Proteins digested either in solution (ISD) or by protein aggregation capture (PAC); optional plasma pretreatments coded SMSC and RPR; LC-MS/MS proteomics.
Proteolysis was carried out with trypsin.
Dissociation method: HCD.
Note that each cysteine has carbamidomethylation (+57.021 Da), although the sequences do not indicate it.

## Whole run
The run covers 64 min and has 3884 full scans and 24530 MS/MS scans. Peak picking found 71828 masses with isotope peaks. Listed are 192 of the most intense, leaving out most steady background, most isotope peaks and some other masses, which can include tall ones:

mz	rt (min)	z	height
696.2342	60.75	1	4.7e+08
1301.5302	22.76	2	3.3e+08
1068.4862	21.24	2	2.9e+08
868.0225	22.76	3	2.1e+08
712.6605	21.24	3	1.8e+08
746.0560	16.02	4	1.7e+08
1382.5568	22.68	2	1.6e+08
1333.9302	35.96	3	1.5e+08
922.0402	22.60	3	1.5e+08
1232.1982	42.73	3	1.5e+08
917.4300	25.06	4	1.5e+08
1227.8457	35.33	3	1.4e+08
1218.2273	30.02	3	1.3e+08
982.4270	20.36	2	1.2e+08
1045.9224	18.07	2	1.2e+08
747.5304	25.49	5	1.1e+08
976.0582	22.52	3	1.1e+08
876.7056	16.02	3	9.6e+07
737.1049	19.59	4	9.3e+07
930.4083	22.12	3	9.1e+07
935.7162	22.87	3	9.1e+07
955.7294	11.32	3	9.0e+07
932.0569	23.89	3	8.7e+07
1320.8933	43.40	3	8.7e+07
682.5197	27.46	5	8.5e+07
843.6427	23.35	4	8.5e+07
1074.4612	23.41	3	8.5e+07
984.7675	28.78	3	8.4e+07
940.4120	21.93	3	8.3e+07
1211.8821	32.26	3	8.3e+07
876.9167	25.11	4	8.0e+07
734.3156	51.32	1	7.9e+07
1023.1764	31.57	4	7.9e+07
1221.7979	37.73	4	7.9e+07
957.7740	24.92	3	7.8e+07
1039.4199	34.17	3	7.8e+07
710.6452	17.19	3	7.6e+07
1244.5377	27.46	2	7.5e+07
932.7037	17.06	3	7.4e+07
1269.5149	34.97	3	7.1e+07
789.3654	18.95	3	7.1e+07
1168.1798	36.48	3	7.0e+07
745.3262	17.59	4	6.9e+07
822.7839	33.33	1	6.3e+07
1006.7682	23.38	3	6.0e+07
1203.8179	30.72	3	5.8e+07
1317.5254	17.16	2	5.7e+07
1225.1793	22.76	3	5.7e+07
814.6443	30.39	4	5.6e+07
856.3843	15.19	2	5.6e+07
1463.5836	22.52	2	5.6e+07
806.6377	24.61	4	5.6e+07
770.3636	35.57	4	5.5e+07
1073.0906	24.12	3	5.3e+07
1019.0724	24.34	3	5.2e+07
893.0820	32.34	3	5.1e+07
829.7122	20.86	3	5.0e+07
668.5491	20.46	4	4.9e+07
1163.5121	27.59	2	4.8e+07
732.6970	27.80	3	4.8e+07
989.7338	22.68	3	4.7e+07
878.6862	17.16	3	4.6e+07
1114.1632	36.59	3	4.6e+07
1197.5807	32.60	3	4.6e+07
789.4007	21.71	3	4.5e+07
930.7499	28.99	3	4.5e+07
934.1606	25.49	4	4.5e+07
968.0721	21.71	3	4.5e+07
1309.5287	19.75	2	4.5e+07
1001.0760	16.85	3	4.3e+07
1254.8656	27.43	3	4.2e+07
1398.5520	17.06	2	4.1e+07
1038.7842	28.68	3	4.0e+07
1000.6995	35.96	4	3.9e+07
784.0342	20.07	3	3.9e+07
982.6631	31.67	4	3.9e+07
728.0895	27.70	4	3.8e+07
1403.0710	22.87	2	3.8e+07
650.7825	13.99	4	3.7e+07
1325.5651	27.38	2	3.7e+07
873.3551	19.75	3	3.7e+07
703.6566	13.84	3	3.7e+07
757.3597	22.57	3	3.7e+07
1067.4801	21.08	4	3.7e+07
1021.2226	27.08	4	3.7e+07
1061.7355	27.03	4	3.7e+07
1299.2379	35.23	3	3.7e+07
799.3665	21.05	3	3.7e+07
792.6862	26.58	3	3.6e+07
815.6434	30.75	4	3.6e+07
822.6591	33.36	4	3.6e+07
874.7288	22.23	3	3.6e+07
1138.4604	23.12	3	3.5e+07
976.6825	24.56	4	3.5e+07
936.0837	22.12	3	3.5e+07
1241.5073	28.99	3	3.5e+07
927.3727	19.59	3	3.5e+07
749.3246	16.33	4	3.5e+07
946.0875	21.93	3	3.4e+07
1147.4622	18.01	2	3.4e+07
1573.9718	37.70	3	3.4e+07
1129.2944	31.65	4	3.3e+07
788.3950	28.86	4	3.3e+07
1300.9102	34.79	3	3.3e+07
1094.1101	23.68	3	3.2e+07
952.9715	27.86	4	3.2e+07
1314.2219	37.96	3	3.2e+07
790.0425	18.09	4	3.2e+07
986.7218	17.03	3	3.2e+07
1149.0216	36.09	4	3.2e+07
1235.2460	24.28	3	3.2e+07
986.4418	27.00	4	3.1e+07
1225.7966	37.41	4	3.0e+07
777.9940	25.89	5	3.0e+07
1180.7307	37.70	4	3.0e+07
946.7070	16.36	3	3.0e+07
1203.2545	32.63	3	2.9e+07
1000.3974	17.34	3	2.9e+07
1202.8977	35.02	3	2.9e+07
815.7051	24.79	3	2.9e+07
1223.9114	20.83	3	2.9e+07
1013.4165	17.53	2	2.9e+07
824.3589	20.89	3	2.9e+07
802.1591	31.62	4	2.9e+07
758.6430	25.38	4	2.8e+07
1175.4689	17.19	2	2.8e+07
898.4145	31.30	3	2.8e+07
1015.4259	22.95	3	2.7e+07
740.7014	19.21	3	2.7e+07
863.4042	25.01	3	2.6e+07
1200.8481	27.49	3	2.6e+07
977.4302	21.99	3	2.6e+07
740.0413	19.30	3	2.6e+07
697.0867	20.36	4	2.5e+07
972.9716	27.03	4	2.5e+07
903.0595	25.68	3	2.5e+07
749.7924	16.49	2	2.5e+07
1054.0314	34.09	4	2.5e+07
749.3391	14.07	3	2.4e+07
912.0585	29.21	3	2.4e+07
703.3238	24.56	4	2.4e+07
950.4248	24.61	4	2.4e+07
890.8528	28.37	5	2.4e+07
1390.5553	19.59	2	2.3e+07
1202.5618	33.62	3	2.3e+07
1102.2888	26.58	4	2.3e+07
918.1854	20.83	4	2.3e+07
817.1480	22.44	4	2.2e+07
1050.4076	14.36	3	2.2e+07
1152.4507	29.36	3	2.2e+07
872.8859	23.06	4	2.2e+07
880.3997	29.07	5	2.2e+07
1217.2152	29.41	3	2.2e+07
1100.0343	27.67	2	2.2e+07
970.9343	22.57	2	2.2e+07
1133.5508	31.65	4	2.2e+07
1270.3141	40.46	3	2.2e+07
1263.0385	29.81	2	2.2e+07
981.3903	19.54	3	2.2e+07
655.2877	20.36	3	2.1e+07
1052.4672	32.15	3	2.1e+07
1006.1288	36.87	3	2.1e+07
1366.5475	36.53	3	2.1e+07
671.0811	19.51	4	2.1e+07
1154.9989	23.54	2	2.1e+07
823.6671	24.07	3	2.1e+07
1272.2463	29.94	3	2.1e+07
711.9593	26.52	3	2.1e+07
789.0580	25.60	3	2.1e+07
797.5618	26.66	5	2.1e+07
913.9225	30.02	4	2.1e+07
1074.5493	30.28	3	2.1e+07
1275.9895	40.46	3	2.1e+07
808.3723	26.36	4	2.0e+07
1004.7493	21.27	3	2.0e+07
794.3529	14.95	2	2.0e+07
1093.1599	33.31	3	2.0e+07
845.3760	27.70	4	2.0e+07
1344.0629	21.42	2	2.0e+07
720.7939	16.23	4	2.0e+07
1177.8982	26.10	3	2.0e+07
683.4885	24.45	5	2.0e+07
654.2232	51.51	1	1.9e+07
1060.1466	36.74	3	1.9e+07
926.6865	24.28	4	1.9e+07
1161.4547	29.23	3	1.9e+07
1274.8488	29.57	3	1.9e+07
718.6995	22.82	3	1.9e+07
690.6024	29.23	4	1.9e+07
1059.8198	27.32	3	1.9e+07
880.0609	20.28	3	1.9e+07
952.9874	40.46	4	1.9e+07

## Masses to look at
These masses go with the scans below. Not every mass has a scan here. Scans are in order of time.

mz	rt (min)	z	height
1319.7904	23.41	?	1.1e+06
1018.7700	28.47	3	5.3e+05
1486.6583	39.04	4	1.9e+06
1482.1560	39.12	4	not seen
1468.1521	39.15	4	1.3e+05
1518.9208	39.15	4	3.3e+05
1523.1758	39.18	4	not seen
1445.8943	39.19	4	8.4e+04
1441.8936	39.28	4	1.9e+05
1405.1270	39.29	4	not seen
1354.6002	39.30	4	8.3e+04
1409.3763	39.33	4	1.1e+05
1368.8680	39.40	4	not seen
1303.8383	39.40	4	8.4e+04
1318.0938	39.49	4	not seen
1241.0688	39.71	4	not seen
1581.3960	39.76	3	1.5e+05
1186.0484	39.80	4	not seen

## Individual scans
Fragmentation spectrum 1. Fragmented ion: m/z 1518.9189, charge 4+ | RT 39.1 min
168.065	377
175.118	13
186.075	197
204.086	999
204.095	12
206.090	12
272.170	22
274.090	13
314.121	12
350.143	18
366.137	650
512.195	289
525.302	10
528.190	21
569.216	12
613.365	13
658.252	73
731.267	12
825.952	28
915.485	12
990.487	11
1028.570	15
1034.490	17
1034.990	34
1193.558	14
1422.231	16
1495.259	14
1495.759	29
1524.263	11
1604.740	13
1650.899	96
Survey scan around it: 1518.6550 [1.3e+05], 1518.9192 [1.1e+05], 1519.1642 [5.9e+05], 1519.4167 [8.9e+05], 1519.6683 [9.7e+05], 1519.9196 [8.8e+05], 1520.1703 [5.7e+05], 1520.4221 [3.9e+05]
Fragment annotation: y1+ +R (175.118), y5+ (613.365), y8+ +TNS (915.485), y9+ +L (1028.570), y15+ (1650.899), y15++ (825.952), b9+ (990.487), HexNAc-2H2O oxonium (168.065), HexNAc-H2O oxonium (186.075), HexNAc oxonium (204.086), NeuAc-H2O oxonium (274.090), HexHexNAc oxonium (366.137), HexHexNAcFuc oxonium (512.195), Hex2HexNAc oxonium (528.190), Y1++ (1422.231), Y1+Fuc++ (1495.259), int(PITNV) (525.302), Y1+Fuc++ isotope (1495.759)
Peptide call: SNYTPITNVPPEVTVLTNSPVELR with an N-glycan of about 3430 Da, composition not settled, taking the precursor as the M+2 isotope peak
Probability: 90%

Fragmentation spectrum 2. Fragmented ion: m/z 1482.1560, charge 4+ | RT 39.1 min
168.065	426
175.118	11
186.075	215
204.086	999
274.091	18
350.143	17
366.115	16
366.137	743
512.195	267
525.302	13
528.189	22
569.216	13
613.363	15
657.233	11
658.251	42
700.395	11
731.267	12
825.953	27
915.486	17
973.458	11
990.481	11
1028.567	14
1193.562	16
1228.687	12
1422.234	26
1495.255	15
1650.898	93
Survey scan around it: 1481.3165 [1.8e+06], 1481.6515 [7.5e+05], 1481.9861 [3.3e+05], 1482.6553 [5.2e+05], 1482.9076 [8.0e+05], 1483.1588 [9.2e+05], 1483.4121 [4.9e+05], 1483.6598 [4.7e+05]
Fragment annotation: y1+ +R (175.118), y5+ (613.363), y6+ +S (700.395), y8+ +TN (915.486), y9+ +L (1028.567), y11+ +TV (1228.687), y15+ (1650.898), y15++ (825.953), b9+ (990.481), b9-NH3+ (973.458), HexNAc-2H2O oxonium (168.065), HexNAc-H2O oxonium (186.075), HexNAc oxonium (204.086), NeuAc-H2O oxonium (274.091), HexHexNAc oxonium (366.137), HexHexNAcFuc oxonium (512.195), Hex2HexNAc oxonium (528.189), HexHexNAcNeuAc oxonium (657.233), Y1++ (1422.234), Y1+Fuc++ (1495.255), int(PITNV) (525.302)
Peptide call: SNYTPITNVPPEVTVLTNSPVELR with an N-glycan of about 3285 Da, composition not settled
Probability: 90%

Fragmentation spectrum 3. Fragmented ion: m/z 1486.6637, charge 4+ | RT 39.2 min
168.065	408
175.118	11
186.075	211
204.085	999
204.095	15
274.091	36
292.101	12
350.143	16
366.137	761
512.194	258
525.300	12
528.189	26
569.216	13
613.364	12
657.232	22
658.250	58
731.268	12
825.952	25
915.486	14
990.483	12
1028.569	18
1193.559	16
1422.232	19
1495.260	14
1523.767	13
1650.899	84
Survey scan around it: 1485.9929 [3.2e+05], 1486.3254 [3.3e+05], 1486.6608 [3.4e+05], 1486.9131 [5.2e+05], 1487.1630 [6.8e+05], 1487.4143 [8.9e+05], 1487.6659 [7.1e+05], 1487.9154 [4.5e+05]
Fragment annotation: y1+ +R (175.118), y5+ (613.364), y8+ +TNS (915.486), y9+ +L (1028.569), y15+ (1650.899), y15++ (825.952), b9+ (990.483), HexNAc-2H2O oxonium (168.065), HexNAc-H2O oxonium (186.075), HexNAc oxonium (204.085), NeuAc-H2O oxonium (274.091), NeuAc oxonium (292.101), HexHexNAc oxonium (366.137), HexHexNAcFuc oxonium (512.194), Hex2HexNAc oxonium (528.189), HexHexNAcNeuAc oxonium (657.232), Y1++ (1422.232), Y1+Fuc++ (1495.260), Y2++ (1523.767), int(PITNV) (525.300)
Peptide call: SNYTPITNVPPEVTVLTNSPVELR plus an N-glycan near 3301 Da; its composition is open, taking the precursor as the M+2 isotope peak
Probability: 90%

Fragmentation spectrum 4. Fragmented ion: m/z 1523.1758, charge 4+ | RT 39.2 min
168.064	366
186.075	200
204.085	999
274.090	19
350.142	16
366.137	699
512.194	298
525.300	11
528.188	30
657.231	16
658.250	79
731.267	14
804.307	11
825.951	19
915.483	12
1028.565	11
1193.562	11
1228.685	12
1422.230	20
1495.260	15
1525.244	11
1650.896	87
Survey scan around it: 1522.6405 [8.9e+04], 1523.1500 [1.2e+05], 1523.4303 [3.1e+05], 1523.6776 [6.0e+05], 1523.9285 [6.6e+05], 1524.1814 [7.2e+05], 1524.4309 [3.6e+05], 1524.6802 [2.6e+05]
Fragment annotation: -
Peptide call: not identified

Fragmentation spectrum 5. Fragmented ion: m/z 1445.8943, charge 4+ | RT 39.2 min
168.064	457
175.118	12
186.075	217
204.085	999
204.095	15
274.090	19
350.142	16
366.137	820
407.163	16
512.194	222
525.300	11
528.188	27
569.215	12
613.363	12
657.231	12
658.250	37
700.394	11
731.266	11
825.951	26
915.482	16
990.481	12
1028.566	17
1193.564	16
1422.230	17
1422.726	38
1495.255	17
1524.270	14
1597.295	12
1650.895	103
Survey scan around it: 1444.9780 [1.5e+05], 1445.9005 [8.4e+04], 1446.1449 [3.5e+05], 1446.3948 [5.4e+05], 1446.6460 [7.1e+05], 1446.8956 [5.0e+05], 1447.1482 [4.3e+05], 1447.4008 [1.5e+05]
Fragment annotation: y1+ +R (175.118), y5+ (613.363), y6+ +S (700.394), y8+ +TN (915.482), y9+ +L (1028.566), y15+ (1650.895), y15++ (825.951), b9+ (990.481), HexNAc-2H2O oxonium (168.064), HexNAc-H2O oxonium (186.075), HexNAc oxonium (204.085), NeuAc-H2O oxonium (274.090), HexHexNAc oxonium (366.137), HexHexNAcFuc oxonium (512.194), Hex2HexNAc oxonium (528.188), HexHexNAcNeuAc oxonium (657.231), Y1++ (1422.230), Y1+Fuc++ (1495.255), int(PITNV) (525.300), Y1++ isotope (1422.726)
Peptide call: SNYTPITNVPPEVTVLTNSPVELR carrying about 3139 Da of N-glycan of unsettled composition, taking the precursor as the M+1 isotope peak
Probability: 90%

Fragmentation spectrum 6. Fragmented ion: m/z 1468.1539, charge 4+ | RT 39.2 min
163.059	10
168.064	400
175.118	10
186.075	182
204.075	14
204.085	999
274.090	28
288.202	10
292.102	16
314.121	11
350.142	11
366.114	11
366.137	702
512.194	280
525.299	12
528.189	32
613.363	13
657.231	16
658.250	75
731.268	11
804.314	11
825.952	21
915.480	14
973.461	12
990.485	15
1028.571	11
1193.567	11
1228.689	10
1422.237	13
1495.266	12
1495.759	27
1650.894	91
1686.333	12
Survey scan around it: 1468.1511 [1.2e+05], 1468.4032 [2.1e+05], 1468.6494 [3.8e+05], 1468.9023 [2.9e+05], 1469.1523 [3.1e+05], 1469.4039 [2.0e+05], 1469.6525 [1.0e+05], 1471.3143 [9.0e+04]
Fragment annotation: y1+ +R (175.118), y2+ +L (288.202), y5+ +PVE (613.363), y8+ +TNS (915.480), y9+ +L (1028.571), y11+ +TV (1228.689), y15+ (1650.894), y15++ (825.952), b9+ (990.485), b9-NH3+ (973.461), HexNAc-2H2O oxonium (168.064), HexNAc-H2O oxonium (186.075), HexNAc oxonium (204.085), NeuAc-H2O oxonium (274.090), NeuAc oxonium (292.102), HexHexNAc oxonium (366.137), HexHexNAcFuc oxonium (512.194), Hex2HexNAc oxonium (528.189), HexHexNAcNeuAc oxonium (657.231), Y1++ (1422.237), Y1+Fuc++ (1495.266), int(PITNV) (525.299), Y1+Fuc++ isotope (1495.759)
Peptide call: SNYTPITNVPPEVTVLTNSPVELR with an N-glycan of about 3227 Da, composition not settled, taking the precursor as the M+2 isotope peak
Probability: 90%

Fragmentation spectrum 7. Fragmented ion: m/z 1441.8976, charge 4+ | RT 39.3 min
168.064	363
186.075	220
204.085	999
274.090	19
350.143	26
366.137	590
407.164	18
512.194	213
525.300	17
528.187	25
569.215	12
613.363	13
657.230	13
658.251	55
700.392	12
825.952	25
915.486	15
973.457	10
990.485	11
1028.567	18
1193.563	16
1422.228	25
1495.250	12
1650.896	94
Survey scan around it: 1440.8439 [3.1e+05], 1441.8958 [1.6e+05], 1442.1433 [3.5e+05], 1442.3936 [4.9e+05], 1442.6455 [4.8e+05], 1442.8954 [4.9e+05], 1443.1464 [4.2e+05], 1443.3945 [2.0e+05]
Fragment annotation: y5+ (613.363), y6+ +S (700.392), y8+ +TN (915.486), y9+ +L (1028.567), y15+ (1650.896), y15++ (825.952), b9+ (990.485), b9-NH3+ (973.457), HexNAc-2H2O oxonium (168.064), HexNAc-H2O oxonium (186.075), HexNAc oxonium (204.085), NeuAc-H2O oxonium (274.090), HexHexNAc oxonium (366.137), HexHexNAcFuc oxonium (512.194), Hex2HexNAc oxonium (528.187), HexHexNAcNeuAc oxonium (657.230), Y1++ (1422.228), Y1+Fuc++ (1495.250), int(PITNV) (525.300)
Peptide call: SNYTPITNVPPEVTVLTNSPVELR plus an N-glycan near 3123 Da; its composition is open, taking the precursor as the M+1 isotope peak
Probability: 90%

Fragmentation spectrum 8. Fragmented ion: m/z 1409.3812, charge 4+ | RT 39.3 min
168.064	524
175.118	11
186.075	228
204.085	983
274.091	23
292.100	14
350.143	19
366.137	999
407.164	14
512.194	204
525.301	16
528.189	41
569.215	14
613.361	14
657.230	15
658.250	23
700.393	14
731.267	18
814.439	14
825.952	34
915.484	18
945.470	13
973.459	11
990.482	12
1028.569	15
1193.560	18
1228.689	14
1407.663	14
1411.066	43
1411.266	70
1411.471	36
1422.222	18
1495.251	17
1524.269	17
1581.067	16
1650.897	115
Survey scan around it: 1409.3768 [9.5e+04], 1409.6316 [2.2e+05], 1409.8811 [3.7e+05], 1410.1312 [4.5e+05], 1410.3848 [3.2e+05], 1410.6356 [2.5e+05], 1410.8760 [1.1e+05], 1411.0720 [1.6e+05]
Fragment annotation: y1+ +R (175.118), y5+ (613.361), y6+ +S (700.393), y7+ +N (814.439), y8+ +T (915.484), y9+ +L (1028.569), y11+ +TV (1228.689), y15+ (1650.897), y15++ (825.952), b9+ (990.482), b9-NH3+ (973.459), HexNAc-2H2O oxonium (168.064), HexNAc-H2O oxonium (186.075), HexNAc oxonium (204.085), NeuAc-H2O oxonium (274.091), NeuAc oxonium (292.100), HexHexNAc oxonium (366.137), HexHexNAcFuc oxonium (512.194), Hex2HexNAc oxonium (528.189), HexHexNAcNeuAc oxonium (657.230), Y1++ (1422.222), Y1+Fuc++ (1495.251), int(PITNV) (525.301)
Peptide call: SN(+2993.08)YTPITNVPPEVTVLTNSPVELR via the M+1 peak
Probability: 90%

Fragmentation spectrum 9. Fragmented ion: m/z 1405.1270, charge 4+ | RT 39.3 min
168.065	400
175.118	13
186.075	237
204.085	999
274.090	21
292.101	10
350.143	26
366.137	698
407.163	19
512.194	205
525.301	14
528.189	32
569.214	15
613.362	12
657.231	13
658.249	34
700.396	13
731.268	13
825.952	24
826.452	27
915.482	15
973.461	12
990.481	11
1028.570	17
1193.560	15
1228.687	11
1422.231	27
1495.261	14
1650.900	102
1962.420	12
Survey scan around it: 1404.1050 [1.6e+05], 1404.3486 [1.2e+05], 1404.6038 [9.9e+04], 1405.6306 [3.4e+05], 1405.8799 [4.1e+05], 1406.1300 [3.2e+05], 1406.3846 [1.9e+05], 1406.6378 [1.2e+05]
Fragment annotation: y1+ +R (175.118), y5+ (613.362), y6+ +S (700.396), y8+ +TN (915.482), y9+ +L (1028.570), y11+ +TV (1228.687), y15+ (1650.900), y15++ (825.952), b9+ (990.481), b9-NH3+ (973.461), HexNAc-2H2O oxonium (168.065), HexNAc-H2O oxonium (186.075), HexNAc oxonium (204.085), NeuAc-H2O oxonium (274.090), NeuAc oxonium (292.101), HexHexNAc oxonium (366.137), HexHexNAcFuc oxonium (512.194), Hex2HexNAc oxonium (528.189), HexHexNAcNeuAc oxonium (657.231), Y1++ (1422.231), Y1+Fuc++ (1495.261), int(PITNV) (525.301), y15++ isotope (826.452)
Peptide call: SNYTPITNVPPEVTVLTNSPVELR carrying about 2977 Da of N-glycan of unsettled composition
Probability: 90%

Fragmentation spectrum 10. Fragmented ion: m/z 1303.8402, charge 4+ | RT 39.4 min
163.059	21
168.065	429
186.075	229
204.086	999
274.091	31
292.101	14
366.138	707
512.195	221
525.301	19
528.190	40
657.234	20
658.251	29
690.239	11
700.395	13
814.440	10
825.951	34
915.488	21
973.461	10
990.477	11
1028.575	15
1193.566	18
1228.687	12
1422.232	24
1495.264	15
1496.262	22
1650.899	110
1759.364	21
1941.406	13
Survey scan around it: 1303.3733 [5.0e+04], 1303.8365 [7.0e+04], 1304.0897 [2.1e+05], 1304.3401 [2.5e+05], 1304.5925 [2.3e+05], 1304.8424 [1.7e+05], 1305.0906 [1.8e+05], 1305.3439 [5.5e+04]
Fragment annotation: y6+ (700.395), y7+ +N (814.440), y8+ +T (915.488), y9+ +L (1028.575), y11+ +TV (1228.687), y15+ (1650.899), y15++ (825.951), b9+ (990.477), b9-NH3+ (973.461), HexNAc-2H2O oxonium (168.065), HexNAc-H2O oxonium (186.075), HexNAc oxonium (204.086), NeuAc-H2O oxonium (274.091), NeuAc oxonium (292.101), HexHexNAc oxonium (366.138), HexHexNAcFuc oxonium (512.195), Hex2HexNAc oxonium (528.190), HexHexNAcNeuAc oxonium (657.234), Y1++ (1422.232), Y1+Fuc++ (1495.264), int(PITNV) (525.301)
Peptide call: SNYTPITNVPPEVTVLTNSPVELR plus an N-glycan near 2571 Da; its composition is open, taking the precursor as the M+1 isotope peak
Probability: 90%

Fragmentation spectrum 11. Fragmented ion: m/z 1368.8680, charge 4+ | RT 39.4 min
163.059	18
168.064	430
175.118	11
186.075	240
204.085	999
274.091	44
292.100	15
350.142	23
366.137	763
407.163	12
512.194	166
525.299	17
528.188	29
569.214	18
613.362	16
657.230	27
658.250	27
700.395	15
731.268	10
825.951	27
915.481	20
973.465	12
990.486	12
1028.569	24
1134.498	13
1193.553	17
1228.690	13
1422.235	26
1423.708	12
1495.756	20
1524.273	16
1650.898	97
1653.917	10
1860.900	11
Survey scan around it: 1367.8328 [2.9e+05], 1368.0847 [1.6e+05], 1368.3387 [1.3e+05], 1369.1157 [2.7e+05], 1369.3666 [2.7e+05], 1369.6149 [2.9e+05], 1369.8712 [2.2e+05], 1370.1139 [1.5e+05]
Fragment annotation: -
Peptide call: not identified

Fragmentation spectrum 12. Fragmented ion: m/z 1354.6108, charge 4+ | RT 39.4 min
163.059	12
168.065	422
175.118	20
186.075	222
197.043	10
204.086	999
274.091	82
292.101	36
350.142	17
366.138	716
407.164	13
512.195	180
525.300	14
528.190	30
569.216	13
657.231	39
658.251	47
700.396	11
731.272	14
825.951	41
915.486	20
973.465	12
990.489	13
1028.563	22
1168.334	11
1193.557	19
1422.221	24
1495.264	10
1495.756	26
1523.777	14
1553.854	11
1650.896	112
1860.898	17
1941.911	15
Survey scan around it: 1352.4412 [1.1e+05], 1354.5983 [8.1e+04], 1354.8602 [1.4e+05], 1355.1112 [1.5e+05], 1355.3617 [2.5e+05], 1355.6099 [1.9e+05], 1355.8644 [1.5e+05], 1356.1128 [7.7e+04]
Fragment annotation: y1+ +R (175.118), y6+ (700.396), y8+ +TN (915.486), y9+ +L (1028.563), y14+ (1553.854), y15+ +P (1650.896), y15++ (825.951), b9+ (990.489), b9-NH3+ (973.465), b14-H2O+ (1495.756), HexNAc-2H2O oxonium (168.065), HexNAc-H2O oxonium (186.075), HexNAc oxonium (204.086), NeuAc-H2O oxonium (274.091), NeuAc oxonium (292.101), HexHexNAc oxonium (366.138), HexHexNAcFuc oxonium (512.195), Hex2HexNAc oxonium (528.190), HexHexNAcNeuAc oxonium (657.231), Y1++ (1422.221), Y1+Fuc++ (1495.264), Y2++ (1523.777), int(PITNV) (525.300)
Peptide call: SNYTPITNVPPEVTVLTNSPVELR with an N-glycan of about 2774 Da, composition not settled, taking the precursor as the M+1 isotope peak
Probability: 90%

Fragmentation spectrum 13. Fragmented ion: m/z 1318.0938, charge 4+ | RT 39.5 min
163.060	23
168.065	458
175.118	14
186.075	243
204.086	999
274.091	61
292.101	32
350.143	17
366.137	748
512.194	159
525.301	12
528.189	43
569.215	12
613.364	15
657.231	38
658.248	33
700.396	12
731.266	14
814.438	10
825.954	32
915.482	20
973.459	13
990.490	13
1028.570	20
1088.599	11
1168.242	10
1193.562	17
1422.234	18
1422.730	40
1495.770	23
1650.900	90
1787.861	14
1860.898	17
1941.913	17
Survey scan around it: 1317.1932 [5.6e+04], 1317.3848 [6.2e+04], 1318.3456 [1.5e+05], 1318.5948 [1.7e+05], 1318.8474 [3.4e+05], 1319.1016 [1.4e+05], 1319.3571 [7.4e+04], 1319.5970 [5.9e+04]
Fragment annotation: -
Peptide call: no confident match

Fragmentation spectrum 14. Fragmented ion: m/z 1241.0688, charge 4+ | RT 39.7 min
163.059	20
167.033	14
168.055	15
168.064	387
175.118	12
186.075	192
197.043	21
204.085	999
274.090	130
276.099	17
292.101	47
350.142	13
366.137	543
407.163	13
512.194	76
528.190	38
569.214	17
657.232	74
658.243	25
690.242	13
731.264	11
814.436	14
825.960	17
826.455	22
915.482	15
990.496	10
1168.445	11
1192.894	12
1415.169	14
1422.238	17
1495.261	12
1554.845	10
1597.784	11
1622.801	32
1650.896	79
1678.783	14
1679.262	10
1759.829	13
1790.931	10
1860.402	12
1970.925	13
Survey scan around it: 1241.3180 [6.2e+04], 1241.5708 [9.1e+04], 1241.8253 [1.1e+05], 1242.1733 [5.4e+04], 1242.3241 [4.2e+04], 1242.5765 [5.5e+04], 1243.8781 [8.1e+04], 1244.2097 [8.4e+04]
Fragment annotation: -
Peptide call: not identified

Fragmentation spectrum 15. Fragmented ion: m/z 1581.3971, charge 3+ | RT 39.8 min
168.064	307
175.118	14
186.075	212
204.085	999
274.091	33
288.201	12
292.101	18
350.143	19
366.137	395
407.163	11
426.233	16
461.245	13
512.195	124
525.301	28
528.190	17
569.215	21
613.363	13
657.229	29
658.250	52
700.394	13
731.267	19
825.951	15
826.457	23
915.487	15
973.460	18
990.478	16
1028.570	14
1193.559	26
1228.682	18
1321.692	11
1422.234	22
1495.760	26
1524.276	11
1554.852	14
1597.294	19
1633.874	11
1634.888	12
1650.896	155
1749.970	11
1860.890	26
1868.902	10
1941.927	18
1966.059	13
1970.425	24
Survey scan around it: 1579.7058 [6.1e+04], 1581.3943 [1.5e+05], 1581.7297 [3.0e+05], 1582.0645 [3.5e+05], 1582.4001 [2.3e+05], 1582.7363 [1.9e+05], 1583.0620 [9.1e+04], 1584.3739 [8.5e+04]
Fragment annotation: -
Peptide call: not identified

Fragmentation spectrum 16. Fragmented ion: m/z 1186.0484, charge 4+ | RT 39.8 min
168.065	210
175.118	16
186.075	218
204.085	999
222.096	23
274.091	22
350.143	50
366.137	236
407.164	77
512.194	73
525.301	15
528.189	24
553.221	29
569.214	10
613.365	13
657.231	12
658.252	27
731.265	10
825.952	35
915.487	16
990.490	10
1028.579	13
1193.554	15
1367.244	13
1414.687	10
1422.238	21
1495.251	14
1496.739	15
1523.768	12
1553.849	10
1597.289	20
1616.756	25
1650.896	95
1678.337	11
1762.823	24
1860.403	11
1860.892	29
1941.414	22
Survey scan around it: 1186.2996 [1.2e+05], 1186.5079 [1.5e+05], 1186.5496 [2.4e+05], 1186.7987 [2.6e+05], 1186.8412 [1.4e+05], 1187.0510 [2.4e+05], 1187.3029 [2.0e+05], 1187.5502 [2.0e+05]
Fragment annotation: y1+ +R (175.118), y5+ (613.365), y8+ +TNS (915.487), y9+ +L (1028.579), y14+ (1553.849), y15+ +P (1650.896), y15++ (825.952), b9+ (990.490), b14-NH3+ (1496.739), HexNAc-2H2O oxonium (168.065), HexNAc-H2O oxonium (186.075), HexNAc oxonium (204.085), NeuAc-H2O oxonium (274.091), HexHexNAc oxonium (366.137), HexHexNAcFuc oxonium (512.194), Hex2HexNAc oxonium (528.189), HexHexNAcNeuAc oxonium (657.231), Y1++ (1422.238), Y1+Fuc++ (1495.251), Y2++ (1523.768), int(PITNV) (525.301)
Peptide call: SNYTPITNVPPEVTVLTNSPVELR with an N-glycan of about 2101 Da, composition not settled
Probability: 90%

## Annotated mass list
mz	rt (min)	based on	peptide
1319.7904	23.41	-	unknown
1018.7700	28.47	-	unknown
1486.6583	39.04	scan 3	SNYTPITNVPPEVTVLTNSPVELR with an N-glycan of about 3301 Da, composition not settled, taking the precursor as the M+2 isotope peak
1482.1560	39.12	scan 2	SNYTPITNVPPEVTVLTNSPVELR, glycosylated (about 3285 Da of glycan, composition uncertain)
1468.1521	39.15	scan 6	SNYTPITNVPPEVTVLTNSPVELR carrying about 3227 Da of N-glycan of unsettled composition, taking the precursor as the M+2 isotope peak
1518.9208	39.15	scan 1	SNYTPITNVPPEVTVLTNSPVELR with an N-glycan of about 3430 Da, composition not settled, taking the precursor as the M+2 isotope peak
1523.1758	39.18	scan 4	unknown
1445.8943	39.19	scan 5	SNYTPITNVPPEVTVLTNSPVELR with an N-glycan of about 3139 Da, composition not settled, taking the precursor as the M+1 isotope peak
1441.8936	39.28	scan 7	SNYTPITNVPPEVTVLTNSPVELR carrying about 3123 Da of N-glycan of unsettled composition, taking the precursor as the M+1 isotope peak
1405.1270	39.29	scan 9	SNYTPITNVPPEVTVLTNSPVELR with an N-glycan of about 2977 Da, composition not settled
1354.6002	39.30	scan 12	SNYTPITNVPPEVTVLTNSPVELR plus an N-glycan near 2774 Da; its composition is open, taking the precursor as the M+1 isotope peak
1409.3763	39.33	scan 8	SN(+2993.08)YTPITNVPPEVTVLTNSPVELR via the M+1 peak
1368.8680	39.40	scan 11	unknown
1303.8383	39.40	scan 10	SNYTPITNVPPEVTVLTNSPVELR plus an N-glycan near 2571 Da; its composition is open, taking the precursor as the M+1 isotope peak
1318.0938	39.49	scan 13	unknown
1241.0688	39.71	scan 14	unknown
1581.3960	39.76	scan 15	unknown
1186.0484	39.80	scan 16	SNYTPITNVPPEVTVLTNSPVELR plus an N-glycan near 2101 Da; its composition is open